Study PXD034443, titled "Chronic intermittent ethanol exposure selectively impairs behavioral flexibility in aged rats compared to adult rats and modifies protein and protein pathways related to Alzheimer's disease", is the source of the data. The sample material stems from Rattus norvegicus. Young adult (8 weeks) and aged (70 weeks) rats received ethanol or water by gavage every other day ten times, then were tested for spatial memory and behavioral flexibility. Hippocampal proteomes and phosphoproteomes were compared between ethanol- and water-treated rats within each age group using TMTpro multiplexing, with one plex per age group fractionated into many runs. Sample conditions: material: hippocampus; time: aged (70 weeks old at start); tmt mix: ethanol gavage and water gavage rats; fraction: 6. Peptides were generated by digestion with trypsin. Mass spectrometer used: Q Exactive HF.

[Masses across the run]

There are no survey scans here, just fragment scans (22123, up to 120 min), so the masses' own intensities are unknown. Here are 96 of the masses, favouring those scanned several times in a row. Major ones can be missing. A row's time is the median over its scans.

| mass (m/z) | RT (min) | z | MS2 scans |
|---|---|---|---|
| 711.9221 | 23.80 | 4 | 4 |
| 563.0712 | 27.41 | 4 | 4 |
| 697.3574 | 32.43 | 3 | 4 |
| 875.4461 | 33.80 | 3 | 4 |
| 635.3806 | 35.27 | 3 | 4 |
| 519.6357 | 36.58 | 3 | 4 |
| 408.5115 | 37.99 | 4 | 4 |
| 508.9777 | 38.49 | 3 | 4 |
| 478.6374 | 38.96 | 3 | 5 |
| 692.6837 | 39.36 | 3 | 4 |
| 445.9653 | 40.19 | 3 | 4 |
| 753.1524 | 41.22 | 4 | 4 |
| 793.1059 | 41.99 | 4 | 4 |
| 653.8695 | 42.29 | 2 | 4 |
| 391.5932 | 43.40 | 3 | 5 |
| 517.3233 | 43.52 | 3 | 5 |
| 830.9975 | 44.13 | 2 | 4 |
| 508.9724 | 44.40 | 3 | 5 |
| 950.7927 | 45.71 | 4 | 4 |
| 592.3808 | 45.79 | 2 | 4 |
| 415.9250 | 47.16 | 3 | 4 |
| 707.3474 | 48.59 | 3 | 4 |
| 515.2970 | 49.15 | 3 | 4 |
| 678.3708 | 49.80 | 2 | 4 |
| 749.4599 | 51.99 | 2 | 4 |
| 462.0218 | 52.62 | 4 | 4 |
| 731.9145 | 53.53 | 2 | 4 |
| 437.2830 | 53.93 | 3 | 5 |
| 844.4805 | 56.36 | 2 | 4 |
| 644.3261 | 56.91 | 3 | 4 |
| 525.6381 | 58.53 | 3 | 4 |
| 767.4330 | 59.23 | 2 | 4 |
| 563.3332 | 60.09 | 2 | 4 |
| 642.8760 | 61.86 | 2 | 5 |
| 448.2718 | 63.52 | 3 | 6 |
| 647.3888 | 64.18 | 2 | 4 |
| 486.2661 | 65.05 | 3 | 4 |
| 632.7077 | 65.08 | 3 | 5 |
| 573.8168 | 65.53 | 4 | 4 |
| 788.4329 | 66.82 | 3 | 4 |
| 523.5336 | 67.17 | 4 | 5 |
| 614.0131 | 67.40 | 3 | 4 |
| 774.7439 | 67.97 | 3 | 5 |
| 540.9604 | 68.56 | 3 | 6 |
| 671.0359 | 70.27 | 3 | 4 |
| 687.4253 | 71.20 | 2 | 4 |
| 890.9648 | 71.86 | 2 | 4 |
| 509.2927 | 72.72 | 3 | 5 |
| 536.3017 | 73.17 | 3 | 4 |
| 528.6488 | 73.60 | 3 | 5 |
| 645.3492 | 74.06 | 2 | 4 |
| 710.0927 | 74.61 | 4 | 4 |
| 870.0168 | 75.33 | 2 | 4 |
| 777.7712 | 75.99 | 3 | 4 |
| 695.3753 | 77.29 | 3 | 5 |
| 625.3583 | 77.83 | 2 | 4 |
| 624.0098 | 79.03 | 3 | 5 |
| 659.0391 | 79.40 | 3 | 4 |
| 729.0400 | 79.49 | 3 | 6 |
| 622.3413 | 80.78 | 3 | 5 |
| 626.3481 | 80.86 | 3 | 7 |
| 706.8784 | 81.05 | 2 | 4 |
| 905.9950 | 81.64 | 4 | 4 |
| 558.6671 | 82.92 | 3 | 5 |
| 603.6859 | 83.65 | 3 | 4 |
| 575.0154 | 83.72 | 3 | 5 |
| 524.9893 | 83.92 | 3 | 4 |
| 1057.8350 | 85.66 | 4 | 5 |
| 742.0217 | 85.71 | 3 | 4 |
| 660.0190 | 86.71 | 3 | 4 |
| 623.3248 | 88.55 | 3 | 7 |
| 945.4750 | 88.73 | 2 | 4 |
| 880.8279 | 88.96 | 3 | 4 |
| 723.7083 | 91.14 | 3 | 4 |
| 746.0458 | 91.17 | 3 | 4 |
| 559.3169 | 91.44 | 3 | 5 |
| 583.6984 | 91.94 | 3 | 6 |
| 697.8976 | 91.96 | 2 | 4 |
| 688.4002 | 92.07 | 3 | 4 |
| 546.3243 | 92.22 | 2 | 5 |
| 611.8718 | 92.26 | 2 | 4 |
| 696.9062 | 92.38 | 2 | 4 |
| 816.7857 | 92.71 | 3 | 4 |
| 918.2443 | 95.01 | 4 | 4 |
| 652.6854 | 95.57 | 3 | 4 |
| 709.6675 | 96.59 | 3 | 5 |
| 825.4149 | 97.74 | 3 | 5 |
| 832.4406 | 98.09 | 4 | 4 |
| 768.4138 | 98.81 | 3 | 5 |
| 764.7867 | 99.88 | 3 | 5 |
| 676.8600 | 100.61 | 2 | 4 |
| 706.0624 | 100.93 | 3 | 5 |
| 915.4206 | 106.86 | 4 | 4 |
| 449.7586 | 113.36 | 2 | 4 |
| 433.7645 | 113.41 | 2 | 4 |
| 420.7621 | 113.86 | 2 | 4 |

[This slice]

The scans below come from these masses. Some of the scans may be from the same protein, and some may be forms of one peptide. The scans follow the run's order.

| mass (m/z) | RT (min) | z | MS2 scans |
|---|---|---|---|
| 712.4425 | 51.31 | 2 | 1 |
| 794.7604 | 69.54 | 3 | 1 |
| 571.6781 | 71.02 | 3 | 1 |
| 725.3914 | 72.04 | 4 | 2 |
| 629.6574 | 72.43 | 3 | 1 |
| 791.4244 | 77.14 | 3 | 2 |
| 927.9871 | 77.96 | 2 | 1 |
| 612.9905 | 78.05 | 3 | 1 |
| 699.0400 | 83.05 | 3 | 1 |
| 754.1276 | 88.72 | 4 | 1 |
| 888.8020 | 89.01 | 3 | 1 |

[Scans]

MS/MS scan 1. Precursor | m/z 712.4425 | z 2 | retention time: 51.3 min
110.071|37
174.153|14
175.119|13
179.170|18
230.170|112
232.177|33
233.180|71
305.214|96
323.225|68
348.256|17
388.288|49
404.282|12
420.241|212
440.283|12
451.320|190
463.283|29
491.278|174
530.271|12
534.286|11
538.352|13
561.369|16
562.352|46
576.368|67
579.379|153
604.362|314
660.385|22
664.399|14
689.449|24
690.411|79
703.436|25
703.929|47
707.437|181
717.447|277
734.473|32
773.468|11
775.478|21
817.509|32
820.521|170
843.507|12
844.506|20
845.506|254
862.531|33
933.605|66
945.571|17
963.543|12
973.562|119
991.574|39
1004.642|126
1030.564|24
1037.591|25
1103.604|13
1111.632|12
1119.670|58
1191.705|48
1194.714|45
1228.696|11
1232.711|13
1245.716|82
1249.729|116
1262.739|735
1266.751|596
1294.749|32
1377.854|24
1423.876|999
Peak labels:
y1	451.32
y2	579.38
y3	707.44
y4	820.52
y5	933.61
y6	1004.64
b1	420.24
b2	491.28
b3	604.36
b4	717.45
b5	845.51
b6	973.56
y2-H2O	561.37
y2-NH3	562.35
y3-NH3	690.41
a2	463.28
a3	576.37
a4	689.45
a5	817.51
a6	945.57
p-H2O 2+	703.44
p-NH3 2+	703.93
p	1423.88
intact tag	305.21
Proposed peptide: [TMTpro]-DALLQQK[TMTpro]
Probability correct: 99%
Source protein: Pyruvate dehydrogenase phosphatase regulatory subunit, mitochondrial (Pdpr, A0A8I5ZQQ3)

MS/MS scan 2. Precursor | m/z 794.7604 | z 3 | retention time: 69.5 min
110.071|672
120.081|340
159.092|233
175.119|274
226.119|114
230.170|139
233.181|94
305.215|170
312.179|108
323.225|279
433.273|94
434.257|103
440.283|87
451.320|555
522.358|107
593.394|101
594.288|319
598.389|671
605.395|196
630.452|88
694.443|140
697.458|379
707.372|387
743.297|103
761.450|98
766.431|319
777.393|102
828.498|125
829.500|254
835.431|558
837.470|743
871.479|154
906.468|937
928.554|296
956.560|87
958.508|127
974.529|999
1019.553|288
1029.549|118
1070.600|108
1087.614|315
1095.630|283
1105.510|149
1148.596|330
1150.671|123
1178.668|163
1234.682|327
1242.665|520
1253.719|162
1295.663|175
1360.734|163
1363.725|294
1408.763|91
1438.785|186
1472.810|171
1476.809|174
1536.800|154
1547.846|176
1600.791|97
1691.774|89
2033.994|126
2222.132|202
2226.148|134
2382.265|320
Peak labels:
y1	175.12
y2	312.18
y6	766.43
y7	837.47
y8	974.53
y9	1087.61
y10	1234.68
y11	1363.73
y12	1476.81
y13	1547.85
b1	434.26
b2	594.29
b3	707.37
b4	835.43
b5	906.47
b6	1019.55
b7	1148.60
b8	1295.66
p	2382.27
H immonium	110.07
F immonium	120.08
intact tag	305.22
Proposed peptide: [TMTpro]-EC[Carbamidomethyl]LQALEFLHANQVIHR
Probability correct: 99%
Source protein: Serine/threonine-protein kinase PAK 2 (Pak2, Q64303)

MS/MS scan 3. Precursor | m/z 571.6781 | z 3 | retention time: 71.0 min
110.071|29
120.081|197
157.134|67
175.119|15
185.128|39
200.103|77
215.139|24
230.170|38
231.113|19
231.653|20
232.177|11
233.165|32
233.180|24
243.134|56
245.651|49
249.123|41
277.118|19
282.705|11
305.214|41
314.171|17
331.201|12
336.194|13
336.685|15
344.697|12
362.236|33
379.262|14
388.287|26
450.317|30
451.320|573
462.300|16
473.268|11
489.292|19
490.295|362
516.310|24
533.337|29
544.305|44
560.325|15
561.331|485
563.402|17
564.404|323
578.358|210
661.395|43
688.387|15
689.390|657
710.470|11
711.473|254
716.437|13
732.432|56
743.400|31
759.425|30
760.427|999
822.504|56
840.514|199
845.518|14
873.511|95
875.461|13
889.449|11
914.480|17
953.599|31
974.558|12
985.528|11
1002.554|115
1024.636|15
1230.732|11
Peak labels:
y1	451.32
y2	564.40
y2 2+	282.71
y3	711.47
y4	840.51
y5	953.60
y6	1024.64
b1	362.24
b2	490.30
b3	561.33
b4	689.39
b5	760.43
b6	873.51
b7	1002.55
y4-H2O	822.50
b2-NH3	473.27
b3-NH3	544.31
b5-NH3	743.40
b7-NH3	985.53
a2	462.30
a3	533.34
a4	661.40
a5	732.43
a6	845.52
a7	974.56
int AI-CO	157.13
int AI	185.13
int QA	200.10
int IE-CO	215.14
int IE	243.13
int EF-CO	249.12
int EF	277.12
int AIE	314.17
F immonium	120.08
intact tag	305.21
Proposed peptide: [TMTpro]-GQAQAIEFLK[TMTpro]
Probability correct: 99%
Source protein: CAP-Gly domain-containing linker protein 2 (Clip2, O55156)

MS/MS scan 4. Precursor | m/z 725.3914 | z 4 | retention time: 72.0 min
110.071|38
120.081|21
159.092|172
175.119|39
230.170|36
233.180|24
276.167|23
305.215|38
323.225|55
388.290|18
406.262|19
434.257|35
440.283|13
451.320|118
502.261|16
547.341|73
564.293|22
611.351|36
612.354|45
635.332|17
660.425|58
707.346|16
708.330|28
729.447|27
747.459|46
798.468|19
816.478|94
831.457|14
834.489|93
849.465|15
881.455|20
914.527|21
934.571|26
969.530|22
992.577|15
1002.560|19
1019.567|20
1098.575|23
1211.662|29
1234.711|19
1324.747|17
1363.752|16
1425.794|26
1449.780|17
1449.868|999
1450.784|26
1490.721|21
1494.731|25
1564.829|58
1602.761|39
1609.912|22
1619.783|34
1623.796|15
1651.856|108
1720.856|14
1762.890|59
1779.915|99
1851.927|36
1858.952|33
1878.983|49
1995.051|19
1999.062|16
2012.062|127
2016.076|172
Peak labels:
y1	175.12
y7	1234.71
y8	1363.75
y9	1450.78
y10	1564.83
y11	1651.86
y12	1779.92
y13	1878.98
b1	434.26
b2	547.34
b3	660.43
b4	747.46
b5	834.49
y12-NH3	1762.89
y12-H2O 2+	881.46
b4-H2O	729.45
b5-H2O	816.48
b6-H2O	1002.56
a1	406.26
p 2+	1449.78
W immonium	159.09
intact tag	305.22
Proposed peptide: [TMTpro]-ELLSSWVQSNSEQEK[TMTpro]EQLR
Probability correct: 99%
Source protein: Inter-alpha-trypsin inhibitor heavy chain 5 (Itih5, M0RAR2)

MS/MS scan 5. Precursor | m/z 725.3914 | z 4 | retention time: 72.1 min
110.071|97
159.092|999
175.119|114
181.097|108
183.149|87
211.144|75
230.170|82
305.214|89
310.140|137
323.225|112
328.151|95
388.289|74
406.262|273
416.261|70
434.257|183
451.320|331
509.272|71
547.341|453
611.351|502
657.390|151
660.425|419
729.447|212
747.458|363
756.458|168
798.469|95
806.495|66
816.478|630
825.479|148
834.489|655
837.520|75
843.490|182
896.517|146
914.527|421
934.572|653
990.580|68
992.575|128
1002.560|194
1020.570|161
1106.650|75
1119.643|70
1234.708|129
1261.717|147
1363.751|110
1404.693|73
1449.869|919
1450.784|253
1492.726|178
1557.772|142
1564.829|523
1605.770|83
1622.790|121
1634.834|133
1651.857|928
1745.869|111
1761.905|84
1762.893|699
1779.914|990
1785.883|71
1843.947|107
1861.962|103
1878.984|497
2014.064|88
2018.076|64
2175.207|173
Same precursor as scan 4 and at about the same time. Recurring here: that scan's y1, y7, y8, y9, y10, y11, y12 and y13.
Peak labels:
y1	175.12
y3	416.26
y6	1106.65
y7	1234.71
y8	1363.75
y9	1450.78
y10	1564.83
y11	1651.86
y12	1779.91
y13	1878.98
b1	434.26
b2	547.34
b3	660.43
b4	747.46
b5	834.49
b6	1020.57
b7	1119.64
y11-NH3	1634.83
y12-H2O	1761.91
y12-NH3	1762.89
y13-NH3	1861.96
b4-H2O	729.45
b5-H2O	816.48
b6-H2O	1002.56
a1	406.26
a5	806.50
a6	992.58
W immonium	159.09
intact tag	305.21
Proposed peptide: [TMTpro]-ELLSSWVQSNSEQEK[TMTpro]EQLR
Probability correct: 99%
Source protein: Inter-alpha-trypsin inhibitor heavy chain 5 (Itih5, M0RAR2)

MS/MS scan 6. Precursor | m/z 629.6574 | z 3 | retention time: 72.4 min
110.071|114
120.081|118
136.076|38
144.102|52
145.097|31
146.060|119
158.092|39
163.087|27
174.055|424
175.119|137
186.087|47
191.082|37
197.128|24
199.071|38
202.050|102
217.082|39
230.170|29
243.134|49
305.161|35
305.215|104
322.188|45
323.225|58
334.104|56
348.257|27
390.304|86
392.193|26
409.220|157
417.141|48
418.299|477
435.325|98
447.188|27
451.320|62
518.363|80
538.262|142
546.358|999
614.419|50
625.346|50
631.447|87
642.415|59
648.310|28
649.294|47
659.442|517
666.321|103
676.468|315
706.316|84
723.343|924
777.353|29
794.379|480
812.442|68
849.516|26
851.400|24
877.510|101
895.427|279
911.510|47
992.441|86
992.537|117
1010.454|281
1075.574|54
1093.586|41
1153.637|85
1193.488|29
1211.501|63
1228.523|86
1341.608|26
Peak labels:
y1	175.12
y2	322.19
y3	409.22
y4	538.26
y5	666.32
y6	723.34
y7	794.38
y8	895.43
y9	1010.45
y10	1228.52
y11	1341.61
b1	418.30
b2	546.36
b3	659.44
b4	877.51
b5	992.54
b6	1093.59
y1-NH3	158.09
y2-NH3	305.16
y3-NH3	392.19
y5-H2O	648.31
y5-NH3	649.29
y6-NH3	706.32
y7-NH3	777.35
y9-H2O	992.44
y10-NH3	1211.50
b3-NH3	642.42
b6-H2O	1075.57
a1	390.30
a2	518.36
a3	631.45
a4	849.52
int GQ	186.09
int DT-H2O	199.07
int DT	217.08
int W[Dioxidation]D	334.10
int IW[Dioxidation]D	447.19
F immonium	120.08
intact tag	305.22
Proposed peptide: [TMTpro]-LQIW[Dioxidation]DTAGQESFR
Probability correct: 90%
Source protein: RCG61209, isoform CRA_b (rCG_61209, A6KEH1)

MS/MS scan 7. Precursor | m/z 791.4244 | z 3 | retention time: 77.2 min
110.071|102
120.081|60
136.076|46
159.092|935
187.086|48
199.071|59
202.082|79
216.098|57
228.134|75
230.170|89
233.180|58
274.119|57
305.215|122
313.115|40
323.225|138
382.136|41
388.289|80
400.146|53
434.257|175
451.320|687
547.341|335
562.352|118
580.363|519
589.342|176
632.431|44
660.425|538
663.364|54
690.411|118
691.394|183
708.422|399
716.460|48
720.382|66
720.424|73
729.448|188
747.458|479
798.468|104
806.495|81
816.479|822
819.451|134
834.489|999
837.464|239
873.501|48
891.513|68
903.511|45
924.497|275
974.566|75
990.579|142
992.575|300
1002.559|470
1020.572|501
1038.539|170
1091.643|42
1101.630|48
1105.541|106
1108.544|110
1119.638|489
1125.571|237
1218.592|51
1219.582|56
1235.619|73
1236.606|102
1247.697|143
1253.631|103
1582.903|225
Against scan 4, the neutral mass is about 526.29 Da lighter. Recurring here: that scan's b1, b2, b3, b4 and b5. Moved by the same mass: that scan's y7 to 708.42 (y3 here), y8 to 837.46 (y4 here), y9 to 924.50 (y5 here), y10 to 1038.54 (y6 here), y11 to 1125.57 (y7 here).
Peak labels:
y1	451.32
y2	580.36
y3	708.42
y4	837.46
y5	924.50
y6	1038.54
y7	1125.57
y8	1253.63
b1	434.26
b2	547.34
b3	660.43
b4	747.46
b5	834.49
b6	1020.57
b7	1119.64
b8	1247.70
y2-H2O	562.35
y3-H2O	690.41
y3-NH3	691.39
y4-H2O	819.45
y7-NH3	1108.54
y8-H2O	1235.62
y8-NH3	1236.61
b4-H2O	729.45
b5-H2O	816.48
b6-H2O	1002.56
b7-H2O	1101.63
a3	632.43
a5	806.50
a6	992.58
a7	1091.64
int SN	202.08
int QS	216.10
int VQ	228.13
int SW	274.12
W immonium	159.09
intact tag	305.22
Proposed peptide: [TMTpro]-ELLSSWVQSNSEQEK[TMTpro]
Probability correct: 99%
Source protein: Inter-alpha-trypsin inhibitor heavy chain 5 (Itih5, M0RAR2)

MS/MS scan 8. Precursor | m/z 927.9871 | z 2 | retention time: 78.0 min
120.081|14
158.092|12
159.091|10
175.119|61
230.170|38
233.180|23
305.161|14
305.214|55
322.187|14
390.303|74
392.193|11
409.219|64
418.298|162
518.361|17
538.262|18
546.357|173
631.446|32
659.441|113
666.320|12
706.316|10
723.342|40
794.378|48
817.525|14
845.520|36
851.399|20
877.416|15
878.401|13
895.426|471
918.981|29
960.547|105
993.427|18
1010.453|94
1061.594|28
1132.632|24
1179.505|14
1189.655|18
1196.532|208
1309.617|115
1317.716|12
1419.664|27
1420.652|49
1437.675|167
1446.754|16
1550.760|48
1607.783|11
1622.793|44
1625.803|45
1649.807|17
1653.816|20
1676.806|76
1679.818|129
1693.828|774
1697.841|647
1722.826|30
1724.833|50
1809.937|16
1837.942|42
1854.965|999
Compared with scan 6, the neutral mass is about 31.99 Da lighter. Shared peaks include that scan's y2, y3, y4, y5, y6, y7, y8 and y9. Moved by the same mass: that scan's b4 to 845.52, b5 to 960.55, b6 to 1061.59, y10 to 1196.53, y11 to 1309.62.
Peak labels:
y1	175.12
y2	322.19
y3	409.22
y4	538.26
y5	666.32
y6	723.34
y7	794.38
y8	895.43
y9	1010.45
y10	1196.53
y11	1309.62
y12	1437.68
b1	418.30
b2	546.36
b3	659.44
b4	845.52
b5	960.55
b6	1061.59
b7	1132.63
b8	1189.66
b9	1317.72
b10	1446.75
y1-NH3	158.09
y2-NH3	305.16
y3-NH3	392.19
y6-NH3	706.32
y8-H2O	877.42
y8-NH3	878.40
y9-NH3	993.43
y10-NH3	1179.51
y12-H2O	1419.66
y12-NH3	1420.65
a1	390.30
a2	518.36
a3	631.45
a4	817.53
p-H2O 2+	918.98
p	1854.97
F immonium	120.08
W immonium	159.09
intact tag	305.21
Proposed peptide: [TMTpro]-LQIWDTAGQESFR
Probability correct: 99%
Source protein: RCG61209, isoform CRA_b (rCG_61209, A6KEH1)

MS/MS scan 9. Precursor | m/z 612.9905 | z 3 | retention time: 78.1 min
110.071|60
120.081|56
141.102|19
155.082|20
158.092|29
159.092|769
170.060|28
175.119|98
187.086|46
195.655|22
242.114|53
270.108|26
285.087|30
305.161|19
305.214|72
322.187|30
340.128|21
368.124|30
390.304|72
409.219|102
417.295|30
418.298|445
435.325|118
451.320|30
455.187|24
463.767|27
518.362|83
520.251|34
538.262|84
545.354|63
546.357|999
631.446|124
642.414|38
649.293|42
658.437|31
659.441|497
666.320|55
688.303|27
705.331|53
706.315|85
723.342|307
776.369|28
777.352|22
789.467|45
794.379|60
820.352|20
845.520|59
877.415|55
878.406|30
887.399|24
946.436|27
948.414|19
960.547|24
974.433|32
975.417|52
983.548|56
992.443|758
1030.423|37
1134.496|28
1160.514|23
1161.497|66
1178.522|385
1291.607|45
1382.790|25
Peak labels: -
Proposed peptide: unidentified

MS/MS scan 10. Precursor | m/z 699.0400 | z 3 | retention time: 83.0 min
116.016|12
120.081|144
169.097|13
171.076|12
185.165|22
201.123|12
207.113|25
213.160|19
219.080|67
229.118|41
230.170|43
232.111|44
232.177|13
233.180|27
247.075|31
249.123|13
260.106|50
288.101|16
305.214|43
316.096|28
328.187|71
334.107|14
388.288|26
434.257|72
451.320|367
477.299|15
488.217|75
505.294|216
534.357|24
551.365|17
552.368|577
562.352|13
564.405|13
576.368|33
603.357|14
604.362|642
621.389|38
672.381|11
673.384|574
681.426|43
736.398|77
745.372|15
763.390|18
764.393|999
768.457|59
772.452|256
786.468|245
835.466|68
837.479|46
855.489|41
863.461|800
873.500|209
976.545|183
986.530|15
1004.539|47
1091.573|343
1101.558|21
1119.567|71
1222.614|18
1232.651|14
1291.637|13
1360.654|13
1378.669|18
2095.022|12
Peak labels:
y1	451.32
y2	552.37
y4	786.47
y5	873.50
y6	1004.54
y7	1119.57
y8	1232.65
b1	434.26
b2	505.29
b3	604.36
b4	764.39
b5	863.46
b6	976.55
b7	1091.57
b8	1222.61
y2-H2O	534.36
y3-H2O	681.43
y4-H2O	768.46
y5-H2O	855.49
y6-H2O	986.53
y7-H2O	1101.56
b9-H2O	1291.64
b10-H2O	1378.67
a2	477.30
a3	576.37
a4	736.40
a5	835.47
int VI-CO	185.17
int ID-CO	201.12
int VI	213.16
int MS	219.08
int ID	229.12
int VC[Carbamidomethyl]-CO	232.11
int DM	247.08
int FT	249.12
int VC[Carbamidomethyl]	260.11
int DMS-H2O	316.10
int VID	328.19
int DMS	334.11
int C[Carbamidomethyl]VID	488.22
F immonium	120.08
intact tag	305.21
Proposed peptide: [TMTpro]-EAVC[Carbamidomethyl]VIDMSSFTK[TMTpro]
Probability correct: 99%
Source protein: Pyruvate dehydrogenase phosphatase regulatory subunit, mitochondrial (Pdpr, A0A8I5ZQQ3)

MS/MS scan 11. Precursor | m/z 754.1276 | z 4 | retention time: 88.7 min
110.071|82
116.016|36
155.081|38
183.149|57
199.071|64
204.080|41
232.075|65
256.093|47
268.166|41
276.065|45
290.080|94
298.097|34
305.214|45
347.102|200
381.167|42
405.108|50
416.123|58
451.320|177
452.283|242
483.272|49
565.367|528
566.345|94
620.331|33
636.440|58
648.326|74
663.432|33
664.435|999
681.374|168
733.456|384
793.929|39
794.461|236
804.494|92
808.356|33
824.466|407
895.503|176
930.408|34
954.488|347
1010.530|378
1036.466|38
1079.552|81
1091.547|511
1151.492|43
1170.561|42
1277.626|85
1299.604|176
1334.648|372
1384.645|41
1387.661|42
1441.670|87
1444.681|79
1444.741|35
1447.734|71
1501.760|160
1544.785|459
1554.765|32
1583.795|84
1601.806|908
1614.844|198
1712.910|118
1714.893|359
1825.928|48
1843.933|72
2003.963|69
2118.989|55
Peak labels:
y1	451.32
y2	566.35
y3	681.37
y4	794.46
y5	954.49
y6	1091.55
y7	1277.63
y8	1334.65
y9	1447.73
y10	1544.79
y11	1601.81
y12	1714.89
y13	1843.93
y14	2003.96
y15	2118.99
b1	452.28
b2	565.37
b3	664.44
b4	824.47
b5	895.50
b6	1010.53
b7	1170.56
b8	1299.60
y11-H2O	1583.80
y13-H2O	1825.93
a3	636.44
int GP	155.08
int C[Carbamidomethyl]A-CO	204.08
int C[Carbamidomethyl]A	232.08
int IGP	268.17
int DC[Carbamidomethyl]	276.07
int C[Carbamidomethyl]E	290.08
int HC[Carbamidomethyl]	298.10
int C[Carbamidomethyl]AD	347.10
int GWH	381.17
int DC[Carbamidomethyl]E	405.11
H immonium	110.07
intact tag	305.21
Proposed peptide: [TMTpro]-FLVC[Carbamidomethyl]ADC[Carbamidomethyl]EIGPIGWHC[Carbamidomethyl]LDDK[TMTpro]
Probability correct: 99%
Source protein: Guanine nucleotide exchange factor MSS4 (Rabif, Q08326)

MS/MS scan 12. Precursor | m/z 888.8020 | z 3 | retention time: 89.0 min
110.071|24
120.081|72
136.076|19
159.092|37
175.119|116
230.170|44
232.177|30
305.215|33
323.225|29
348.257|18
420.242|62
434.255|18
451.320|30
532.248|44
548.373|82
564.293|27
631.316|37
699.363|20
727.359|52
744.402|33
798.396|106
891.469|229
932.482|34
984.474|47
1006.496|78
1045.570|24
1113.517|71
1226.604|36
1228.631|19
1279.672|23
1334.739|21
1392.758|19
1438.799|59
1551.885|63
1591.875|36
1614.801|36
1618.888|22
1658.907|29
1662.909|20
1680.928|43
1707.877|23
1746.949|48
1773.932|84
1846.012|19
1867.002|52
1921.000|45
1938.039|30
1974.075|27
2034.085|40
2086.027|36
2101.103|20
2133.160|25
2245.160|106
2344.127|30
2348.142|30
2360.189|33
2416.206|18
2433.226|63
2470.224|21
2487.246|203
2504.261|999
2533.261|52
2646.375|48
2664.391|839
Peak labels:
y1	175.12
y4	532.25
y5	631.32
y6	744.40
y7	891.47
y8	1006.50
y9	1438.80
y10	1551.89
y11	1680.93
y12	1867.00
y13	1938.04
y14	2101.10
y16	2245.16
b1	420.24
b3	564.29
b4	727.36
b5	798.40
b6	984.47
b7	1113.52
b8	1226.60
b9	1658.91
b10	1773.93
b11	1921.00
b12	2034.09
b13	2133.16
y11-H2O	1662.91
a4	699.36
p	2664.39
F immonium	120.08
Y immonium	136.08
W immonium	159.09
intact tag	305.22
Proposed peptide: [TMTpro]-DGSYAWEIK[TMTpro]DFLVNQDR
Probability correct: 99%
Source protein: LRP chaperone MESD (Mesd, Q5U2R7)

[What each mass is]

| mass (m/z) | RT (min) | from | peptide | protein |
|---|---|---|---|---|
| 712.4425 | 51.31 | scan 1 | [TMTpro]-DALLQQK[TMTpro] | Pdpr |
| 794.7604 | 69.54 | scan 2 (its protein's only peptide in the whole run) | [TMTpro]-EC[Carbamidomethyl]LQALEFLHANQVIHR | Pak2 (rests on one peptide) |
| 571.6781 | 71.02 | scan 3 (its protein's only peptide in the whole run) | [TMTpro]-GQAQAIEFLK[TMTpro] | Clip2 (rests on one peptide) |
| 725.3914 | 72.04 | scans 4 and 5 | [TMTpro]-ELLSSWVQSNSEQEK[TMTpro]EQLR | Itih5 |
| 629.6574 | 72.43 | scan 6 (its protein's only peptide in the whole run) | [TMTpro]-LQIW[Dioxidation]DTAGQESFR | RCG61209, isoform CRA_b (A6KEH1) (rests on one peptide) |
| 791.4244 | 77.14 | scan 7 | [TMTpro]-ELLSSWVQSNSEQEK[TMTpro] | Itih5 |
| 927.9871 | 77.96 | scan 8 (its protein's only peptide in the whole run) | [TMTpro]-LQIWDTAGQESFR | RCG61209, isoform CRA_b (A6KEH1) (rests on one peptide) |
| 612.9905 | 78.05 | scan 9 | unknown | - |
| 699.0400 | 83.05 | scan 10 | [TMTpro]-EAVC[Carbamidomethyl]VIDMSSFTK[TMTpro] | Pdpr |
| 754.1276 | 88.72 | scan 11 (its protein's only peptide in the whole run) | [TMTpro]-FLVC[Carbamidomethyl]ADC[Carbamidomethyl]EIGPIGWHC[Carbamidomethyl]LDDK[TMTpro] | Rabif (rests on one peptide) |
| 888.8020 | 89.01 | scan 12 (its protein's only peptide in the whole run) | [TMTpro]-DGSYAWEIK[TMTpro]DFLVNQDR | Mesd (rests on one peptide) |

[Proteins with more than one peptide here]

- Scans 1 and 10: 2 peptides of Pyruvate dehydrogenase phosphatase regulatory subunit, mitochondrial (Pdpr, A0A8I5ZQQ3). These scans cover residues 568-580 and 802-808 of its 928 residues.
- Scans 4, 5 and 7: 2 peptides of Inter-alpha-trypsin inhibitor heavy chain 5 (Itih5, M0RAR2). These scans cover residues 628-646 of its 997 residues.